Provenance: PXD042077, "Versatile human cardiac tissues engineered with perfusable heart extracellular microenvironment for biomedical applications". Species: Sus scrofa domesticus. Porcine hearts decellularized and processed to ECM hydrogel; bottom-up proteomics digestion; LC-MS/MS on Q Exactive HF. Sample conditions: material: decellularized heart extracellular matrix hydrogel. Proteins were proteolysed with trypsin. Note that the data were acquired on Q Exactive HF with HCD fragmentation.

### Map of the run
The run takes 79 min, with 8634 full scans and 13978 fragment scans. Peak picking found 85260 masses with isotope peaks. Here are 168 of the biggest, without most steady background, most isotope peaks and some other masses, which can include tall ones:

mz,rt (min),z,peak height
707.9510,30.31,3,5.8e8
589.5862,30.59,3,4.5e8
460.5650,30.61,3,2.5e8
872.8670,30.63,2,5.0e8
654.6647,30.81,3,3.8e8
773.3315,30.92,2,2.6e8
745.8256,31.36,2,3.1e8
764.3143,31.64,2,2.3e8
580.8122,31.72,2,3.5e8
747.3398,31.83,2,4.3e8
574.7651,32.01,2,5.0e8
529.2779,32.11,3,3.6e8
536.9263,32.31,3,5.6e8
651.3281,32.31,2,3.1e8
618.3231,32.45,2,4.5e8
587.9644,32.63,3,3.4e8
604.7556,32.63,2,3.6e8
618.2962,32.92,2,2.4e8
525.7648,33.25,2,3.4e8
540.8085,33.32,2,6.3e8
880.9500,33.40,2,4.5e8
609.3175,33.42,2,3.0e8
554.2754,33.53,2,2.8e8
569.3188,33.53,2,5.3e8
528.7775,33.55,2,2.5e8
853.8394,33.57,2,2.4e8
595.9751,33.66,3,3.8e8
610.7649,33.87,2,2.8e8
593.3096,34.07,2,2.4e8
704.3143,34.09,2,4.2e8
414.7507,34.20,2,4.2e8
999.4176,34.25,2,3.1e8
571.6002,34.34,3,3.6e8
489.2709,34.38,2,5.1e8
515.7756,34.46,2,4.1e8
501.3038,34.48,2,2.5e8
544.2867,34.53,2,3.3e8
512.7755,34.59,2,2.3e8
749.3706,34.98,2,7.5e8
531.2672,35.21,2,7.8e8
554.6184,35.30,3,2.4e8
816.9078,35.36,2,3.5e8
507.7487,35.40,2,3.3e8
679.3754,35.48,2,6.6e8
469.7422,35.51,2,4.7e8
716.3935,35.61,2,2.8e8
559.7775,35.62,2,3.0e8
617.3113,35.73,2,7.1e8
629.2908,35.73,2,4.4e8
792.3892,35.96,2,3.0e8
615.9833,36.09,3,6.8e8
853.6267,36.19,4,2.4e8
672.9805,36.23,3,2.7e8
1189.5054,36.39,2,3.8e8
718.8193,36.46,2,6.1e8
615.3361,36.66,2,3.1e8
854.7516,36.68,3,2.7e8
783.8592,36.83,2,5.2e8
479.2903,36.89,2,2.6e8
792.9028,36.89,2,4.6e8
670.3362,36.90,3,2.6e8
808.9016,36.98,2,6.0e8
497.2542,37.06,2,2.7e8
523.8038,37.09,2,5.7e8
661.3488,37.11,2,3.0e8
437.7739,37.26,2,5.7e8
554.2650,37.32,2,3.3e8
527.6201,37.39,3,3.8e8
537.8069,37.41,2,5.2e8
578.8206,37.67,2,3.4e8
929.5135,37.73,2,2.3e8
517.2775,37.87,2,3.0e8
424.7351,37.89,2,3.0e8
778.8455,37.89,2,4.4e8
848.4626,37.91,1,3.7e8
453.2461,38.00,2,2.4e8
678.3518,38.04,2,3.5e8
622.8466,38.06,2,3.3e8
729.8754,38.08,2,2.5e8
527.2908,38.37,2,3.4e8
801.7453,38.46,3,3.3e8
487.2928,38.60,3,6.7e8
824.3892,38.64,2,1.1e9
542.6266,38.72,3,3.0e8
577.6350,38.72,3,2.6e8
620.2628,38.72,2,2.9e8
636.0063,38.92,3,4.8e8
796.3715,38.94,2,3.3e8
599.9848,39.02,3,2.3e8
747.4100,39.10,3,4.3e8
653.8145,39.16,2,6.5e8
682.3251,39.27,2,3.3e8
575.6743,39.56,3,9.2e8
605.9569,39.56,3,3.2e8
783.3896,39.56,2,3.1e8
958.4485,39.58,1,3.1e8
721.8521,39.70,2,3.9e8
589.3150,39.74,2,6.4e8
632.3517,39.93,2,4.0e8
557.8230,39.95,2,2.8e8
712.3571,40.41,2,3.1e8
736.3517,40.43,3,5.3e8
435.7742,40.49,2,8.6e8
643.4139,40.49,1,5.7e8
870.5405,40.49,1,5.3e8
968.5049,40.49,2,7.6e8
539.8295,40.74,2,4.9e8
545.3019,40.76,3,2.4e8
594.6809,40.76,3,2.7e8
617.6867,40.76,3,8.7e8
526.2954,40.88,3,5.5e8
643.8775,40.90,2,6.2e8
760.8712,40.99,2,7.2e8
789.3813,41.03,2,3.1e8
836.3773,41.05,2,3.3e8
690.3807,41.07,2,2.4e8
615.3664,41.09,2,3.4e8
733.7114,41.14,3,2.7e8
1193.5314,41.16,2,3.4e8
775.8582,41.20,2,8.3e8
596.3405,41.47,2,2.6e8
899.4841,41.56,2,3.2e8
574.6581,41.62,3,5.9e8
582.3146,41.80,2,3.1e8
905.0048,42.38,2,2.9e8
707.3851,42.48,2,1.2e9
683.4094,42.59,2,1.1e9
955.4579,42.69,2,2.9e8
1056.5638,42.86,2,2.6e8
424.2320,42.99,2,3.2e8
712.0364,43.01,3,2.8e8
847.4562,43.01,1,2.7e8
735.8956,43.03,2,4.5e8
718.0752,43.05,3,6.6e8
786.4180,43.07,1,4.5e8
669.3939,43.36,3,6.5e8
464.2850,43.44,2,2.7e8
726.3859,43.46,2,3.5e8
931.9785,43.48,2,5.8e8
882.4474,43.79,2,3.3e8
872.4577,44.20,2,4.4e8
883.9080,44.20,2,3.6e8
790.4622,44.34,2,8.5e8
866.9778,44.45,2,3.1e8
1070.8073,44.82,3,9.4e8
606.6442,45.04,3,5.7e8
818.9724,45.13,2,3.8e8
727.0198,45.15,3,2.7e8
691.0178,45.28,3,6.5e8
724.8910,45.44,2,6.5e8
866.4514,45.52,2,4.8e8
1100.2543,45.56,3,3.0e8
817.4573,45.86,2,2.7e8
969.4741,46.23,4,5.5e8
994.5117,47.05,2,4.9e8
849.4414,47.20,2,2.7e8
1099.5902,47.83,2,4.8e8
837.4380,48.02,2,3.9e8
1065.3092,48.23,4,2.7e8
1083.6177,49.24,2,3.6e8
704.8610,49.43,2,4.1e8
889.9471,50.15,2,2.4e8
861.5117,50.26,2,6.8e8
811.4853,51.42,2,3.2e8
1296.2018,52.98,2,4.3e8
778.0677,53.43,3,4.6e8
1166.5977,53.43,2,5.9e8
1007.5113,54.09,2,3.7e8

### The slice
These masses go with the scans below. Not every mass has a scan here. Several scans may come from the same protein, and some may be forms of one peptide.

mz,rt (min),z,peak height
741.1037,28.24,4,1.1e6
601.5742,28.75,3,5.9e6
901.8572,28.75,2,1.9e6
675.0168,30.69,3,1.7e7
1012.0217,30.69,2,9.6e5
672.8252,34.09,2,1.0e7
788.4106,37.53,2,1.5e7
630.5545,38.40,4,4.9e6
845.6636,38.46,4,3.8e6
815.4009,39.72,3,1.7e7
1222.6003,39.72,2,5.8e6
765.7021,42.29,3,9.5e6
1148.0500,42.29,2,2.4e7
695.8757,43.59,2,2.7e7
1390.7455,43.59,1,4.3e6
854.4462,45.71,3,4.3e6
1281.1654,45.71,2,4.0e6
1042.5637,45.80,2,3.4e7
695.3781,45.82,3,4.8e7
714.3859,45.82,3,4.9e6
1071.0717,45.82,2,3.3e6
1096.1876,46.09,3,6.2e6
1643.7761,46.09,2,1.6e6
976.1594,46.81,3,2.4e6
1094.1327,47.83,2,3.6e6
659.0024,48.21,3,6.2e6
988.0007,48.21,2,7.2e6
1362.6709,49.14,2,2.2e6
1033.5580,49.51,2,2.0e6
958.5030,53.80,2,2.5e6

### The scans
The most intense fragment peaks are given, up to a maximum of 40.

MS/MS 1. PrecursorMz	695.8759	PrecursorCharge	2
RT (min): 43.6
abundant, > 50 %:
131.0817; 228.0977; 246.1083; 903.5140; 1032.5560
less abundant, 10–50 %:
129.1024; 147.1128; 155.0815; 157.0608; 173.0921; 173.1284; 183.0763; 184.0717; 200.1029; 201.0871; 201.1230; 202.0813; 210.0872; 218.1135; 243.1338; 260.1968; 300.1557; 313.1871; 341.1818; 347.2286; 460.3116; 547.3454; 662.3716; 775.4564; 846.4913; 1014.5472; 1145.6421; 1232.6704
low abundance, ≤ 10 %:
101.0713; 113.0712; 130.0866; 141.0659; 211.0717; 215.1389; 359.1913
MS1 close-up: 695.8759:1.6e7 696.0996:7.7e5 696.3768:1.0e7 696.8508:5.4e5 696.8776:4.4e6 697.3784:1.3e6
Candidate sequences:
1. ASSLTPSPHIQPR | high
From: Uncharacterized protein (A0A8D1L8S2)
Peak identities: 1032.5560 (y9), 1145.6421 (y10), 1232.6704 (y11), 246.1083 (b3), 359.1913 (b4), 1014.5472 (y9-H2O), 141.0659 (b2-H2O), 228.0977 (b3-H2O), 341.1818 (b4-H2O), 131.0817 (a2), 218.1135 (a3), 173.1284 (int SL-CO), 201.1230 (int SL), 215.1389 (int LT), 101.0713 (imm(Q))

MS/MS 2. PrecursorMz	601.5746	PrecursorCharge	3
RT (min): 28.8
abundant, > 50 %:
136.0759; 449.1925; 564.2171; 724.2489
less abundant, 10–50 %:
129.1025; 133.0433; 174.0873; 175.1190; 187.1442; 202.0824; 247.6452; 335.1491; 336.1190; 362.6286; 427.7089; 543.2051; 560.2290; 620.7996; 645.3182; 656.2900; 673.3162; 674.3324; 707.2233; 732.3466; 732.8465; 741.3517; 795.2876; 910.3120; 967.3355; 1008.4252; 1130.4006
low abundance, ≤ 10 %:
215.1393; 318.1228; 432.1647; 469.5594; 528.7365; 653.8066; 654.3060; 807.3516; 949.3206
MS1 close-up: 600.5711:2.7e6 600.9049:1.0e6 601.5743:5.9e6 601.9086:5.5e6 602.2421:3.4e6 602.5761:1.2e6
Candidate sequences:
1. NSDKDIYGDAC(cam)DNC(cam)R | very high
From: Thrombospondin-4 (THBS4, A0A8D1EN72)
Peak identities: 175.1190 (y1), 335.1491 (y2), 449.1925 (y3), 564.2171 (y4), 724.2489 (y5), 362.6286 (y5++), 795.2876 (y6), 910.3120 (y7), 967.3355 (y8), 1130.4006 (y9), 202.0824 (b2), 560.2290 (b5), 673.3162 (b6), 1008.4252 (b9), 318.1228 (y2-NH3), 432.1647 (y3-NH3), 707.2233 (y5-NH3), 949.3206 (y8-H2O), 543.2051 (b5-NH3), 656.2900 (b6-NH3), 174.0873 (a2), 645.3182 (a6), 336.1190 (int YGD), 133.0433 (imm(C(cam))), 136.0759 (imm(Y))

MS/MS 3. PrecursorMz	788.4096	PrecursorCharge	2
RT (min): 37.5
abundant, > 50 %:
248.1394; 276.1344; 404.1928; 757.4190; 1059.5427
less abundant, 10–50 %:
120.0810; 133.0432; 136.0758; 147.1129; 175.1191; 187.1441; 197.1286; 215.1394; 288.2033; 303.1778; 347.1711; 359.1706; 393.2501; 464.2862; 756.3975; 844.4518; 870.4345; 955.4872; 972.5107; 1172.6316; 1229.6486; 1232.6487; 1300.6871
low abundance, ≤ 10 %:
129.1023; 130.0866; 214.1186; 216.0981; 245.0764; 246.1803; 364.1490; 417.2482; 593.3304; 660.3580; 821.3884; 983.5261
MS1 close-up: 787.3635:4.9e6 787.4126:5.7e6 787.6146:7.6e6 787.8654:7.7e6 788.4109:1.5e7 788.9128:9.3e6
Candidate sequences:
1. (cam)-AFAGLSQSPGSVELR | moderate
From: Thrombospondin-4 (THBS4, A0A8D1EN72), if the peptide is right
Peak identities: 175.1191 (y1), 288.2033 (y2), 417.2482 (y3), 757.4190 (y7), 844.4518 (y8), 972.5107 (y9), 1059.5427 (y10), 1172.6316 (y11), 1229.6486 (y12), 1300.6871 (y13), 276.1344 (b2), 347.1711 (b3), 404.1928 (b4), 955.4872 (y9-NH3), 248.1394 (a2), 216.0981 (int SQ), 120.0810 (imm(F))

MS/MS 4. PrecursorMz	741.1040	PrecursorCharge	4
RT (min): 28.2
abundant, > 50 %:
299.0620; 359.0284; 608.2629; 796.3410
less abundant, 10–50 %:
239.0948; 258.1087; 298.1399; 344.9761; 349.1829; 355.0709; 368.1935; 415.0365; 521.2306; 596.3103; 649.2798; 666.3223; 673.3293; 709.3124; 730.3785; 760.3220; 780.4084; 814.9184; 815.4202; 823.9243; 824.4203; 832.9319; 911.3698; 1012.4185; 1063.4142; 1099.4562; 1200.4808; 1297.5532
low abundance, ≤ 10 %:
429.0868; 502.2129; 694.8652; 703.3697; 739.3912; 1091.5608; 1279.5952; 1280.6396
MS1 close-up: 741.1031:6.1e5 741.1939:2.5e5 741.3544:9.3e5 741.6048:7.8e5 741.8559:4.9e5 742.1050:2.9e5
Candidate sequences:
1. QEKPAEKPAETPVATSPTSTDSTSGDSSR | high
From: UV excision repair protein RAD23 (A0A480DNV8)
Peak identities: 349.1829 (y3), 521.2306 (y5), 608.2629 (y6), 709.3124 (y7), 796.3410 (y8), 911.3698 (y9), 1012.4185 (y10), 1099.4562 (y11), 1297.5532 (y13), 649.2798 (y13++), 258.1087 (b2), 703.3697 (b13++), 832.9319 (b16++), 1279.5952 (y26-H2O++), 368.1935 (b3-H2O), 596.3103 (b11-H2O++), 730.3785 (b14-NH3++), 780.4084 (b15-H2O++), 823.9243 (b16-H2O++), 824.4203 (b16-NH3++), 298.1399 (int PAE), 502.2129 (int PTSTD)

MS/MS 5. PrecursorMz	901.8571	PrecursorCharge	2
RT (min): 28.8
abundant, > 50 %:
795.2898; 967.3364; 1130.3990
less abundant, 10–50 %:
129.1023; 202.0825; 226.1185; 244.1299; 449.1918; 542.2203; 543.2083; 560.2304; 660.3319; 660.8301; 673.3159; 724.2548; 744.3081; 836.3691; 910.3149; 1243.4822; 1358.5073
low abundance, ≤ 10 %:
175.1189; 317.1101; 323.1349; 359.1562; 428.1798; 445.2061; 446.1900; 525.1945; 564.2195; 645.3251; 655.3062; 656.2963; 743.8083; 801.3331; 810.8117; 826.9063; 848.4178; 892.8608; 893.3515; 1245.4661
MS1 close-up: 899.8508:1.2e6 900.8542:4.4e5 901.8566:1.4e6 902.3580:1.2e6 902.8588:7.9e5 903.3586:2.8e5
Same neutral mass as scan 2, at another charge and at about the same time. Shared peaks include scan 2's y1, y3, y4, y5, y6, y7, y8 and y9.
Candidate sequences:
1. NSDKDIYGDAC(cam)DNC(cam)R | very high
From: Thrombospondin-4 (THBS4, A0A8D1EN72)
Peak identities: 175.1189 (y1), 449.1918 (y3), 564.2195 (y4), 724.2548 (y5), 795.2898 (y6), 910.3149 (y7), 967.3364 (y8), 1130.3990 (y9), 1243.4822 (y10), 1358.5073 (y11), 743.8083 (y12++), 202.0825 (b2), 317.1101 (b3), 445.2061 (b4), 560.2304 (b5), 673.3159 (b6), 836.3691 (b7), 428.1798 (b4-NH3), 542.2203 (b5-H2O), 543.2083 (b5-NH3), 655.3062 (b6-H2O), 656.2963 (b6-NH3), 645.3251 (a6), 892.8608 (prec-H2O++), 893.3515 (prec-NH3++), 244.1299 (int DK), 359.1562 (int DKD), 446.1900 (int SDKD), 744.3081 (y12++ iso1)

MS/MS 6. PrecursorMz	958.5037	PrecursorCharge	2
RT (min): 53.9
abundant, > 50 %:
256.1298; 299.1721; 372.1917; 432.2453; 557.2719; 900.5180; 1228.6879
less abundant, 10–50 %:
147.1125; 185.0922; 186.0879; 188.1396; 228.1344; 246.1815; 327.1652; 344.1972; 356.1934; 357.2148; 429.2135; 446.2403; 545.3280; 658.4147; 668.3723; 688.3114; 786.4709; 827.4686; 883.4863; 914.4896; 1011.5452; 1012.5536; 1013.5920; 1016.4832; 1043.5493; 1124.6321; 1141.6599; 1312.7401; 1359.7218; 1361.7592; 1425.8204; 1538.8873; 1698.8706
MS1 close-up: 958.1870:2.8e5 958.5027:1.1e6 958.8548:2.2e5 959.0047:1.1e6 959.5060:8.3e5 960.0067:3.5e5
Candidate sequences:
1. (pyro)-QFLGQMSQLNQLLGEVK | very high
From: Thrombospondin-4 (THBS4, A0A8D1EN72)
Peak identities: 147.1125 (y1), 246.1815 (y2), 432.2453 (y4), 545.3280 (y5), 658.4147 (y6), 786.4709 (y7), 900.5180 (y8), 1013.5920 (y9), 1141.6599 (y10), 1228.6879 (y11), 1359.7218 (y12), 372.1917 (b3), 429.2135 (b4), 557.2719 (b5), 688.3114 (b6), 1016.4832 (b9), 357.2148 (y3-H2O), 883.4863 (y8-NH3), 1124.6321 (y10-NH3), 344.1972 (a3), 186.0879 (int GQ), 228.1344 (int LN), 299.1721 (int LGQ), 356.1934 (int QLN), 446.2403 (int FLGQ)

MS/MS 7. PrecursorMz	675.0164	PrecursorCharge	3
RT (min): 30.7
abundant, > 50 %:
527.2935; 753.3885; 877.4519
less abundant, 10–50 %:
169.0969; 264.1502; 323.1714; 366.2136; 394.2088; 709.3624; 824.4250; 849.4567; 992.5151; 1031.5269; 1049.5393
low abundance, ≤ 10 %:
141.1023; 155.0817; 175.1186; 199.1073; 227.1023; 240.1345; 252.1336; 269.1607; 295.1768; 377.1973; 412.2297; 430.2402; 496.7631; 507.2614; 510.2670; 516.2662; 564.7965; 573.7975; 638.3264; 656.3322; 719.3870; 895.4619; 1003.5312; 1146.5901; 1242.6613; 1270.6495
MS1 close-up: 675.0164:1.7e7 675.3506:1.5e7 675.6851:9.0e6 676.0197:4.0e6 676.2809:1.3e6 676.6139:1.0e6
Candidate sequences:
1. SAPRPEAPAPGPAAPEPPSAR | very high
From: Synaptopodin 2-like protein (A0A480SCG7)
Peak identities: 175.1186 (y1), 430.2402 (y4), 527.2935 (y5), 264.1502 (y5++), 656.3322 (y6), 753.3885 (y7), 377.1973 (y7++), 824.4250 (y8), 895.4619 (y9), 992.5151 (y10), 496.7631 (y10++), 1049.5393 (y11), 1146.5901 (y12), 573.7975 (y12++), 412.2297 (b4), 638.3264 (b6), 709.3624 (b7), 877.4519 (b9), 1031.5269 (b11), 516.2662 (b11++), 564.7965 (b12++), 1270.6495 (b14), 510.2670 (y5-NH3), 507.2614 (b11-H2O++), 849.4567 (a9), 1003.5312 (a11), 1242.6613 (a14), 141.1023 (int AP-CO), 155.0817 (int PG), 169.0969 (int AP), 199.1073 (int PE-CO), 227.1023 (int PE), 240.1345 (int APA), 252.1336 (int PGP), 323.1714 (int PAPG), 394.2088 (int PGPAA)

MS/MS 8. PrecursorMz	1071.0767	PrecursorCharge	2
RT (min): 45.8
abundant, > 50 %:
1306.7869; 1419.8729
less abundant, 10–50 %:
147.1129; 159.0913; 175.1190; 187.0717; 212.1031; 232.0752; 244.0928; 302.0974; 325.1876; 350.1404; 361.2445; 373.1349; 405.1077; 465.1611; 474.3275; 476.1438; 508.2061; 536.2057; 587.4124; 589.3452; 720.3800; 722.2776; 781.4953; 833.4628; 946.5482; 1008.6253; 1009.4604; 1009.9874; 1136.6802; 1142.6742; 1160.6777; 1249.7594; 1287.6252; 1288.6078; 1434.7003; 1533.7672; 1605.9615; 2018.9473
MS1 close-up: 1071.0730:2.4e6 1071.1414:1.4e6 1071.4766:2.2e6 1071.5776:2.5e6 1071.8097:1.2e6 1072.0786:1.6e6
Candidate sequences:
1. ADGEYWLGLQNLH(cam)LLTLK | high
From: Microfibril-associated glycoprotein 4 (A0A8D1KC06)
Peak identities: 147.1129 (y1), 361.2445 (y3), 474.3275 (y4), 587.4124 (y5), 781.4953 (y6), 1008.6253 (y8), 1136.6802 (y9), 1249.7594 (y10), 1306.7869 (y11), 1419.8729 (y12), 1605.9615 (y13), 187.0717 (b2), 244.0928 (b3), 373.1349 (b4), 536.2057 (b5), 722.2776 (b6), 508.2061 (a5), 302.0974 (int DGE), 465.1611 (int DGEY), 159.0913 (imm(W))

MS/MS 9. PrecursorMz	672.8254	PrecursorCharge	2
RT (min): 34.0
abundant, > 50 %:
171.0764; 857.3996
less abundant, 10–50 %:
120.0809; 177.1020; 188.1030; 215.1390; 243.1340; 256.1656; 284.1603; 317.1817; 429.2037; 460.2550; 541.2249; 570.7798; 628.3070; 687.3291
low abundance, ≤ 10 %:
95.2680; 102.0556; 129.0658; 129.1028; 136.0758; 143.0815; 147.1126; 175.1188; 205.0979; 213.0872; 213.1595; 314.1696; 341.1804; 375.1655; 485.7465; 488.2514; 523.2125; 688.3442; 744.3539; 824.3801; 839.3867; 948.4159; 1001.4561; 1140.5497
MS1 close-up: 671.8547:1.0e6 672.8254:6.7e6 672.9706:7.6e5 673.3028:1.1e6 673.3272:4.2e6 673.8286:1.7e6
Candidate sequences: not identified

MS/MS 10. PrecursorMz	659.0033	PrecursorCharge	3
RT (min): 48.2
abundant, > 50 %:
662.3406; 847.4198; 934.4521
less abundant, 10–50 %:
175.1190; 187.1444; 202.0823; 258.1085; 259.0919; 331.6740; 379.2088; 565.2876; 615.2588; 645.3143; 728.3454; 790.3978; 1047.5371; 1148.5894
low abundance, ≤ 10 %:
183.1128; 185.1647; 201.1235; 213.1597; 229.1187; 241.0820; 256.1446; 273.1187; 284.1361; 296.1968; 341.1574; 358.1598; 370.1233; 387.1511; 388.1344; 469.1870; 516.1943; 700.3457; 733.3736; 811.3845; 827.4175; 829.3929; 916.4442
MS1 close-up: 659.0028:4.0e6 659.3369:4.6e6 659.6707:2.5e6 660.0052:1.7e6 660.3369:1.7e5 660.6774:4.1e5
Candidate sequences:
1. GAEEEVLVTLSGGAPWGFR | very high
From: Synaptopodin 2-like protein (A0A480SCG7)
Peak identities: 175.1190 (y1), 379.2088 (y3), 565.2876 (y4), 662.3406 (y5), 331.6740 (y5++), 733.3736 (y6), 790.3978 (y7), 847.4198 (y8), 934.4521 (y9), 1047.5371 (y10), 1148.5894 (y11), 258.1085 (b3), 387.1511 (b4), 516.1943 (b5), 615.2588 (b6), 728.3454 (b7), 827.4175 (b8), 645.3143 (y5-NH3), 916.4442 (y9-H2O), 183.1128 (int VT-H2O), 185.1647 (int VL-CO), 201.1235 (int VT), 202.0823 (int SGG), 213.1597 (int VL), 229.1187 (int EV), 241.0820 (int EE-H2O), 259.0919 (int EE), 273.1187 (int SGGA), 358.1598 (int EEV), 370.1233 (int EEE-H2O), 388.1344 (int EEE)

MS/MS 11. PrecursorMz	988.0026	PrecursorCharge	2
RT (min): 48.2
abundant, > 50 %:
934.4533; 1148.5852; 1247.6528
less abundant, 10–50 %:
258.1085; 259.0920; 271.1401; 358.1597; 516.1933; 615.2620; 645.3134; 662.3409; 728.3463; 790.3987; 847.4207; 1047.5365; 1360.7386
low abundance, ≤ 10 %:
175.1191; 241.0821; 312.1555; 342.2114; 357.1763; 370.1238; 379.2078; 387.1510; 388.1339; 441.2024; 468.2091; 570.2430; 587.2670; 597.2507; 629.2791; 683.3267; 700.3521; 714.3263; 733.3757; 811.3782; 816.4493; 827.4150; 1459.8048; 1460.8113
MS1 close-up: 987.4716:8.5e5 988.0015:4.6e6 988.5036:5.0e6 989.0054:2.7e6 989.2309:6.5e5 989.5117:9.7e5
Same neutral mass as scan 10, at another charge and at about the same time. Shared peaks include that scan's y3, y5, y6, y7, y8, y9, y10 and y11.
Candidate sequences:
1. GAEEEVLVTLSGGAPWGFR | very high
From: Synaptopodin 2-like protein (A0A480SCG7)
Peak identities: 175.1191 (y1), 379.2078 (y3), 662.3409 (y5), 733.3757 (y6), 790.3987 (y7), 847.4207 (y8), 934.4533 (y9), 1047.5365 (y10), 1148.5852 (y11), 1247.6528 (y12), 1360.7386 (y13), 1459.8048 (y14), 258.1085 (b3), 387.1510 (b4), 516.1933 (b5), 615.2620 (b6), 728.3463 (b7), 827.4150 (b8), 645.3134 (y5-NH3), 597.2507 (b6-H2O), 587.2670 (a6), 700.3521 (a7), 241.0821 (int EE-H2O), 259.0920 (int EE), 358.1597 (int EEV), 370.1238 (int EEE-H2O), 388.1339 (int EEE), 1460.8113 (y14 iso1)

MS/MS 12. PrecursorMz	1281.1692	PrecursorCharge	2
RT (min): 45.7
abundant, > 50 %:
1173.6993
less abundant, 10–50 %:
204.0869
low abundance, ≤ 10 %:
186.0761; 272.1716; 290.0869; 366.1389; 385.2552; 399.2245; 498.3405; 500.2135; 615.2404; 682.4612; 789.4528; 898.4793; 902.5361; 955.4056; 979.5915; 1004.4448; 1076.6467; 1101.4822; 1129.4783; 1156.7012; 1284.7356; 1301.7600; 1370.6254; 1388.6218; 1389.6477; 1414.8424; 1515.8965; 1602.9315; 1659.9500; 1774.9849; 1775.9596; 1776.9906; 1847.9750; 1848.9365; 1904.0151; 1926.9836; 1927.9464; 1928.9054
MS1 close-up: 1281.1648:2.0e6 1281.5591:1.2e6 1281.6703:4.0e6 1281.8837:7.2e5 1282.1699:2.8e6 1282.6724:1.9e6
Candidate sequences:
1. LSSPSWEDGSTLQPPPAEALLLPR | very high
From: Synaptopodin 2-like protein (A0A480SCG7)
Peak identities: 272.1716 (y2), 385.2552 (y3), 498.3405 (y4), 682.4612 (y6), 979.5915 (y9), 1076.6467 (y10), 1173.6993 (y11), 1301.7600 (y12), 1414.8424 (y13), 1515.8965 (y14), 1602.9315 (y15), 1659.9500 (y16), 1774.9849 (y17), 1904.0151 (y18), 1388.6218 (b13), 1284.7356 (y12-NH3), 1129.4783 (b11-H2O), 1370.6254 (b13-H2O), 500.2135 (int PSWE), 615.2404 (int PSWED)

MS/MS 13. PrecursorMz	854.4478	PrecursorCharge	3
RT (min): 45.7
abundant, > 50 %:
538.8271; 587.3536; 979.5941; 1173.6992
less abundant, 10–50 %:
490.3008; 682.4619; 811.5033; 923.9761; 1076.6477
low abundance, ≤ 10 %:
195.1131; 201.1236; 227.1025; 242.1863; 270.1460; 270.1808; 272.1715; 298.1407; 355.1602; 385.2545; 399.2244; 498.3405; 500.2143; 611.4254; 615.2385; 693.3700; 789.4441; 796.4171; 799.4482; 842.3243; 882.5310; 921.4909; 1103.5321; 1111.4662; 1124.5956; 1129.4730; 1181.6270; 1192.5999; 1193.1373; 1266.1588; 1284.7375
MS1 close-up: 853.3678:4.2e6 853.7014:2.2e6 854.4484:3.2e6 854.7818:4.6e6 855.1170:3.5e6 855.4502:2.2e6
The same neutral mass as scan 12, at another charge and at about the same time. The peaks in common include scan 12's y2, y3, y4, y6, y9, y10 and y11.
Candidate sequences:
1. LSSPSWEDGSTLQPPPAEALLLPR | high
From: Synaptopodin 2-like protein (A0A480SCG7)
Peak identities: 272.1715 (y2), 385.2545 (y3), 498.3405 (y4), 611.4254 (y5), 682.4619 (y6), 811.5033 (y7), 979.5941 (y9), 490.3008 (y9++), 1076.6477 (y10), 538.8271 (y10++), 1173.6992 (y11), 587.3536 (y11++), 201.1236 (b2), 1284.7375 (y12-NH3), 270.1460 (b3-H2O), 1129.4730 (b11-H2O), 195.1131 (int PP), 298.1407 (int PAE), 500.2143 (int PSWE), 615.2385 (int PSWED)

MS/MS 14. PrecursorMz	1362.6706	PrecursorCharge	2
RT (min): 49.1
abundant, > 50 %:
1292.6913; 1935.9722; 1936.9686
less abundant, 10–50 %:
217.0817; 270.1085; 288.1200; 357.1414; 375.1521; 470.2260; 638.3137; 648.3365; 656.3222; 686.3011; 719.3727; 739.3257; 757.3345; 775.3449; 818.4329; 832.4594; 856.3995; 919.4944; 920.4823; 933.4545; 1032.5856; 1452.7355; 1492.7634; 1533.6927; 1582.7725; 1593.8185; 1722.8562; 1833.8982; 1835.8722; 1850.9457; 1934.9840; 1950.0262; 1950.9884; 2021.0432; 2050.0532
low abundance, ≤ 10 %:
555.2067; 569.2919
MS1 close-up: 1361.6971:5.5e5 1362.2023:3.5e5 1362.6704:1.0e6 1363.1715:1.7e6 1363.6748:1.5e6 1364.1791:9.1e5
Candidate sequences:
1. ASESISEAVQETEAPYISIAC(cam)DLIK | very high
From: Reticulon (RTN4, A0A8D1UIZ3)
Peak identities: 648.3365 (y5), 719.3727 (y6), 832.4594 (y7), 919.4944 (y8), 1032.5856 (y9), 1292.6913 (y11), 1492.7634 (y13), 1593.8185 (y14), 1722.8562 (y15), 1850.9457 (y16), 1950.0262 (y17), 2021.0432 (y18), 288.1200 (b3), 375.1521 (b4), 775.3449 (b8), 1833.8982 (y16-NH3), 270.1085 (b3-H2O), 357.1414 (b4-H2O), 470.2260 (b5-H2O), 686.3011 (b7-H2O), 757.3345 (b8-H2O), 856.3995 (b9-H2O), 217.0817 (int SE)

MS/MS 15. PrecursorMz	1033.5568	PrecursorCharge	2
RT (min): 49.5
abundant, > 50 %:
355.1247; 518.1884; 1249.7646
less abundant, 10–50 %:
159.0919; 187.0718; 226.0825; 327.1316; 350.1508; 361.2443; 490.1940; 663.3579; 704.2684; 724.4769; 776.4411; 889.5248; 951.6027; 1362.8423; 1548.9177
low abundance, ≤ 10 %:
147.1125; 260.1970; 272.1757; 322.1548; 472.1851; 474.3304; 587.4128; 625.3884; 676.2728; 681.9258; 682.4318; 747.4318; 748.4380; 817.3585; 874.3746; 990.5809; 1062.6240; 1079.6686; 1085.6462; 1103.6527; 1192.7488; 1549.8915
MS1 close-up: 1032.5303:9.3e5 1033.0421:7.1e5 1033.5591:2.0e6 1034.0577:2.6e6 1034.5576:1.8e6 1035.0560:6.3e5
Against scan 8, this peptide measures about 75.04 Da lighter. Shared peaks include that scan's y1, y3, y4 and y5.
Candidate sequences:
1. AD(-h2o)GEYWLGLQNLHLLTLK | low
2. ADGE(-h2o)YWLGLQNLHLLTLK | very low
From: Microfibril-associated glycoprotein 4 (A0A8D1KC06), if the peptide is right
Peak identities, assuming the first: 147.1125 (y1), 260.1970 (y2), 361.2443 (y3), 474.3304 (y4), 587.4128 (y5), 724.4769 (y6), 951.6027 (y8), 1079.6686 (y9), 1192.7488 (y10), 1249.7646 (y11), 625.3884 (y11++), 1362.8423 (y12), 681.9258 (y12++), 1548.9177 (y13), 226.0825 (b3), 355.1247 (b4), 518.1884 (b5), 704.2684 (b6), 817.3585 (b7), 874.3746 (b8), 1062.6240 (y9-NH3), 327.1316 (a4), 490.1940 (a5), 676.2728 (a6), 187.0718 (int GE), 322.1548 (int YW-CO), 350.1508 (int YW), 159.0919 (imm(W))

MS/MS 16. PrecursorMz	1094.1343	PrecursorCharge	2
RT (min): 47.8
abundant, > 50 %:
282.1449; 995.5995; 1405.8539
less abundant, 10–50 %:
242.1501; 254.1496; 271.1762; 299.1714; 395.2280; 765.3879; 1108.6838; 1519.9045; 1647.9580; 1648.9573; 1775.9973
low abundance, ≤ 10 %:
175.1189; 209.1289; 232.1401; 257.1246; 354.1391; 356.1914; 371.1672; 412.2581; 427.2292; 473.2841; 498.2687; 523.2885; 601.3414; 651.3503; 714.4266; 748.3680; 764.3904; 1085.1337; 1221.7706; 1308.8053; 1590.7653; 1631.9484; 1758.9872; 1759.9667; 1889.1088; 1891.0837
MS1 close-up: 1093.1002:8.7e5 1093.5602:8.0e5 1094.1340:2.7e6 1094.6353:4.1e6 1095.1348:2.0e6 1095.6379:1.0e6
Candidate sequences: no reliable match

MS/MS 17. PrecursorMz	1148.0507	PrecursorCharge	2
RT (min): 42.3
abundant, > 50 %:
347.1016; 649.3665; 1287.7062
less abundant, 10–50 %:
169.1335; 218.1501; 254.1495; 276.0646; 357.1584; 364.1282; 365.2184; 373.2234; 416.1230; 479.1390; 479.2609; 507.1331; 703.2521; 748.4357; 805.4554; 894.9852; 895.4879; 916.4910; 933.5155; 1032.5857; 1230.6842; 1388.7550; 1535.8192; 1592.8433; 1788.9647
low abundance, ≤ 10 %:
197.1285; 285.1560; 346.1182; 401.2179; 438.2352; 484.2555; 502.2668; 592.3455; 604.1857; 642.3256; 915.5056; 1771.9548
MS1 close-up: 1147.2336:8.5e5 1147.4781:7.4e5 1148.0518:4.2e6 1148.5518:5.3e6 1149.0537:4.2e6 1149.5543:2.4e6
Candidate sequences:
1. C(cam)DAC(cam)PVGFTGPTVQGVGINFAK | very high
From: Thrombospondin-4 (THBS4, A0A8D1EN72)
Peak identities: 218.1501 (y2), 365.2184 (y3), 479.2609 (y4), 592.3455 (y5), 649.3665 (y6), 748.4357 (y7), 805.4554 (y8), 933.5155 (y9), 1032.5857 (y10), 1230.6842 (y12), 1287.7062 (y13), 1388.7550 (y14), 1535.8192 (y15), 1592.8433 (y16), 1788.9647 (y18), 894.9852 (y18++), 276.0646 (b2), 347.1016 (b3), 507.1331 (b4), 604.1857 (b5), 703.2521 (b6), 916.4910 (y9-NH3), 479.1390 (a4), 169.1335 (int PV-CO), 197.1285 (int PV), 254.1495 (int PVG), 285.1560 (int VQG), 357.1584 (int C(cam)PV), 401.2179 (int PVGF), 502.2668 (int PVGFT), 895.4879 (y18++ iso1)

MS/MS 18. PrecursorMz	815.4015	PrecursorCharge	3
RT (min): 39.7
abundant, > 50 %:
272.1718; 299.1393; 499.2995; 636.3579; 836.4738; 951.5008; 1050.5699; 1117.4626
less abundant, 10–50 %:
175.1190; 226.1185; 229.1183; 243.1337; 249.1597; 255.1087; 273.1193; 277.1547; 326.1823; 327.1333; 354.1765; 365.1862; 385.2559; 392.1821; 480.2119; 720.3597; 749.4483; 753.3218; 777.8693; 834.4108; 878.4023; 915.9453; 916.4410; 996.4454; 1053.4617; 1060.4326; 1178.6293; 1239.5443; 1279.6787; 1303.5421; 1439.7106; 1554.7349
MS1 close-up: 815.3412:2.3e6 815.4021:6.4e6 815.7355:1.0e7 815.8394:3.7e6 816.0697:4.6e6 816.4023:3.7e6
Candidate sequences:
1. GAGSVELYLDC(cam)TQVDSIHNLPR | very high
From: Thrombospondin-4 (THBS4, A0A8D1EN72)
Peak identities: 175.1190 (y1), 272.1718 (y2), 385.2559 (y3), 499.2995 (y4), 636.3579 (y5), 749.4483 (y6), 836.4738 (y7), 951.5008 (y8), 1050.5699 (y9), 1178.6293 (y10), 1279.6787 (y11), 1439.7106 (y12), 720.3597 (y12++), 1554.7349 (y13), 777.8693 (y13++), 834.4108 (y14++), 915.9453 (y15++), 273.1193 (b4), 255.1087 (b4-H2O), 354.1765 (b5-H2O), 229.1183 (int VE), 243.1337 (int EL), 249.1597 (int LY-CO), 277.1547 (int LY), 392.1821 (int YLD), 916.4410 (y15++ iso1)
Looks chimeric with: YYWGGSYSWDM(ox)AK (2+), giving 327.1333 (b2), 365.1862 (y3), 480.2119 (y4), 753.3218 (y6), 1117.4626 (y10), 1303.5421 (y11)

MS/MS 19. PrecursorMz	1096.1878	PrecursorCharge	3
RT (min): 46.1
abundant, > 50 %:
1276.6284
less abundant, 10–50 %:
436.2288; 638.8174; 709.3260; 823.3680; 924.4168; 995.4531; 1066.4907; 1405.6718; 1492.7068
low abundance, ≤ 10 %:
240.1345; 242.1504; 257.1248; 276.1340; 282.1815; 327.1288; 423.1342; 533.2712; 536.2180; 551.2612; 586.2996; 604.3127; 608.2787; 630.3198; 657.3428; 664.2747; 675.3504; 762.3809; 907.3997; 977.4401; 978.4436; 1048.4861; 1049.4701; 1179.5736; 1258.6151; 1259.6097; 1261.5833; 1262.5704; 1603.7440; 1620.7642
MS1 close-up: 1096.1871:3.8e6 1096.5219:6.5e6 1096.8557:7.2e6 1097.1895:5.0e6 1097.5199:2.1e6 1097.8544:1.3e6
Candidate sequences:
1. GSLFQAASLQDC(cam)FLQQSEPLAATNTGDFNR | very high
From: Thrombospondin-4 (THBS4, A0A8D1EN72)
Peak identities: 436.2288 (y3), 551.2612 (y4), 276.1340 (y4++), 608.2787 (y5), 709.3260 (y6), 823.3680 (y7), 924.4168 (y8), 995.4531 (y9), 1066.4907 (y10), 1179.5736 (y11), 1276.6284 (y12), 638.8174 (y12++), 1405.6718 (y13), 1492.7068 (y14), 1620.7642 (y15), 533.2712 (b5), 604.3127 (b6), 675.3504 (b7), 762.3809 (b8), 907.3997 (y8-NH3), 977.4401 (y9-H2O), 1048.4861 (y10-H2O), 1049.4701 (y10-NH3), 1258.6151 (y12-H2O), 1259.6097 (y12-NH3), 1603.7440 (y15-NH3), 240.1345 (b3-H2O), 586.2996 (b6-H2O), 657.3428 (b7-H2O), 242.1504 (int LQ), 257.1248 (int QQ), 282.1815 (int PLA), 423.1342 (int DC(cam)F), 536.2180 (int DC(cam)FL), 978.4436 (y9-H2O iso1)

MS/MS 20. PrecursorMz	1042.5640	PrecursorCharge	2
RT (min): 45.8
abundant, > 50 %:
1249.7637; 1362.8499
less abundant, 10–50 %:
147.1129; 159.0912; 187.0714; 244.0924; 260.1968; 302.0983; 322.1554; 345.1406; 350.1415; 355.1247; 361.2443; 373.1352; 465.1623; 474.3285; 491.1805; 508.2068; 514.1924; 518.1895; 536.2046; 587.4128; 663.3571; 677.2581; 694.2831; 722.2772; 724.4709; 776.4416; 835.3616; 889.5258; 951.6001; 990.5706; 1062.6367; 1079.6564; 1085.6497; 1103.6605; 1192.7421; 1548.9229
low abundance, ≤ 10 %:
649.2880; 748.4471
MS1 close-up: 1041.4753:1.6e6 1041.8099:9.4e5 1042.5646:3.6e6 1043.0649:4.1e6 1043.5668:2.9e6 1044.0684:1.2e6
Compared with scan 8, the neutral mass is about 57.03 Da lighter. The peaks in common include scan 8's b2, b3, b4, b6, y1, y3, y4 and y5. Shifted by that mass: scan 8's y6 to 724.4709, y8 to 951.6001, y9 to 1079.6564, y10 to 1192.7421, y11 to 1249.7637.
Candidate sequences:
1. ADGEYWLGLQNLHLLTLK | very high
From: Microfibril-associated glycoprotein 4 (A0A8D1KC06)
Peak identities: 147.1129 (y1), 260.1968 (y2), 361.2443 (y3), 474.3285 (y4), 587.4128 (y5), 724.4709 (y6), 951.6001 (y8), 1079.6564 (y9), 1192.7421 (y10), 1249.7637 (y11), 1362.8499 (y12), 1548.9229 (y13), 187.0714 (b2), 244.0924 (b3), 373.1352 (b4), 722.2772 (b6), 835.3616 (b7), 1062.6367 (y9-NH3), 355.1247 (b4-H2O), 518.1895 (b5-H2O), 345.1406 (a4), 694.2831 (a6), 302.0983 (int DGE), 465.1623 (int DGEY), 159.0912 (imm(W))

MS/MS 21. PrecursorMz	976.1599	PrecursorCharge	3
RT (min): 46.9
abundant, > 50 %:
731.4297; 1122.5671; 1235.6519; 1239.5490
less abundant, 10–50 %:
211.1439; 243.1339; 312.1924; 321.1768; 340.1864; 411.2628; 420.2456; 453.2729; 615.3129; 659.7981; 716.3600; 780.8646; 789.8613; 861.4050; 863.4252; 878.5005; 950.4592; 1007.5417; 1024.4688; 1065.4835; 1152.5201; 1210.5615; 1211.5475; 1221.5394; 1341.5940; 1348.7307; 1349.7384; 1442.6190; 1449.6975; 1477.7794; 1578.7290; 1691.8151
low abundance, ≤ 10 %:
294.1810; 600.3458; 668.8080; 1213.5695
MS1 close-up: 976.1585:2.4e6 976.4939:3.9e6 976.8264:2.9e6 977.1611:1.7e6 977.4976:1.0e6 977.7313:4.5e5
Candidate sequences:
1. IRESETFSDSSPIEIIDEFPTLVSSK | very high
From: Reticulon (RTN4, A0A8D1UIZ3)
Peak identities: 321.1768 (y3), 420.2456 (y4), 731.4297 (y7), 878.5005 (y8), 1007.5417 (y9), 1122.5671 (y10), 1235.6519 (y11), 1348.7307 (y12), 1477.7794 (y13), 615.3129 (b5), 716.3600 (b6), 863.4252 (b7), 950.4592 (b8), 1065.4835 (b9), 1152.5201 (b10), 1239.5490 (b11), 668.8080 (b12++), 1449.6975 (b13), 1578.7290 (b14), 789.8613 (b14++), 1691.8151 (b15), 1221.5394 (b11-H2O), 659.7981 (b12-H2O++), 780.8646 (b14-H2O++), 1211.5475 (a11), 211.1439 (int PI), 243.1339 (int IE), 294.1810 (int PTL-H2O), 312.1924 (int PTL), 340.1864 (int PIE), 411.2628 (int PTLV), 453.2729 (int PIEI), 1349.7384 (y12 iso1)

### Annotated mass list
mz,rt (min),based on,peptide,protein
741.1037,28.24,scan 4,QEKPAEKPAETPVATSPTSTDSTSGDSSR,UV excision repair protein RAD23 (A0A480DNV8)
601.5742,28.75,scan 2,NSDKDIYGDAC(cam)DNC(cam)R,THBS4
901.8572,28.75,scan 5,NSDKDIYGDAC(cam)DNC(cam)R,THBS4
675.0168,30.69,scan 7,SAPRPEAPAPGPAAPEPPSAR,Synaptopodin 2-like protein (A0A480SCG7)
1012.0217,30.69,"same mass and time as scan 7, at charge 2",SAPRPEAPAPGPAAPEPPSAR,Synaptopodin 2-like protein (A0A480SCG7)
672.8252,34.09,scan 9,not assigned,-
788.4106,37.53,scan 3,(cam)-AFAGLSQSPGSVELR (uncertain),"THBS4, if the peptide is right"
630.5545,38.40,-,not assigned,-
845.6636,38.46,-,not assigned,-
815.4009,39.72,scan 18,GAGSVELYLDC(cam)TQVDSIHNLPR,THBS4
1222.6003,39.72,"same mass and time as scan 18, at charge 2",GAGSVELYLDC(cam)TQVDSIHNLPR,THBS4
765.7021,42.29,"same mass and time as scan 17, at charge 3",C(cam)DAC(cam)PVGFTGPTVQGVGINFAK,THBS4
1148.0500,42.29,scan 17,C(cam)DAC(cam)PVGFTGPTVQGVGINFAK,THBS4
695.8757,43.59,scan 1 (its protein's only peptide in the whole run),ASSLTPSPHIQPR,Uncharacterized protein (A0A8D1L8S2) (rests on one peptide)
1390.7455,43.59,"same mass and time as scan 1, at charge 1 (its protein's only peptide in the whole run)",ASSLTPSPHIQPR,Uncharacterized protein (A0A8D1L8S2) (rests on one peptide)
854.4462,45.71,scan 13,LSSPSWEDGSTLQPPPAEALLLPR,Synaptopodin 2-like protein (A0A480SCG7)
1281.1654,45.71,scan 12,LSSPSWEDGSTLQPPPAEALLLPR,Synaptopodin 2-like protein (A0A480SCG7)
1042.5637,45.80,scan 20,ADGEYWLGLQNLHLLTLK,Microfibril-associated glycoprotein 4 (A0A8D1KC06)
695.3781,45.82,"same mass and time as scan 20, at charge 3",ADGEYWLGLQNLHLLTLK,Microfibril-associated glycoprotein 4 (A0A8D1KC06)
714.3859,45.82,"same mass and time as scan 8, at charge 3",ADGEYWLGLQNLH(cam)LLTLK,Microfibril-associated glycoprotein 4 (A0A8D1KC06)
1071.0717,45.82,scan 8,ADGEYWLGLQNLH(cam)LLTLK,Microfibril-associated glycoprotein 4 (A0A8D1KC06)
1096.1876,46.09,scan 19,GSLFQAASLQDC(cam)FLQQSEPLAATNTGDFNR,THBS4
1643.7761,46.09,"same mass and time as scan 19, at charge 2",GSLFQAASLQDC(cam)FLQQSEPLAATNTGDFNR,THBS4
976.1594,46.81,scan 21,IRESETFSDSSPIEIIDEFPTLVSSK,RTN4
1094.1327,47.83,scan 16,not assigned,-
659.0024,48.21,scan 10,GAEEEVLVTLSGGAPWGFR,Synaptopodin 2-like protein (A0A480SCG7)
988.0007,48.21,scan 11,GAEEEVLVTLSGGAPWGFR,Synaptopodin 2-like protein (A0A480SCG7)
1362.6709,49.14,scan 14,ASESISEAVQETEAPYISIAC(cam)DLIK,RTN4
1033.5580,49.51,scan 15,AD(-h2o)GEYWLGLQNLHLLTLK (uncertain),"Microfibril-associated glycoprotein 4 (A0A8D1KC06), if the peptide is right"
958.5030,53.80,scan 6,(pyro)-QFLGQMSQLNQLLGEVK,THBS4

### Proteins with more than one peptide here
- Scans 2, 5, 6, 17, 18 and 19: 5 peptides of Thrombospondin-4 (THBS4, A0A8D1EN72). These scans cover residues 159-180, 214-260, 372-393 and 548-562 of its 976 residues. Scan 3 may belong here too.
- Scans 7, 10, 11, 12 and 13: 3 peptides of Synaptopodin 2-like protein (A0A480SCG7). These scans cover residues 2-20, 199-222 and 591-611 of its 978 residues.
- Scans 14 and 21: 2 peptides of Reticulon (RTN4, A0A8D1UIZ3). These scans cover residues 687-711 and 860-885 of its 1199 residues.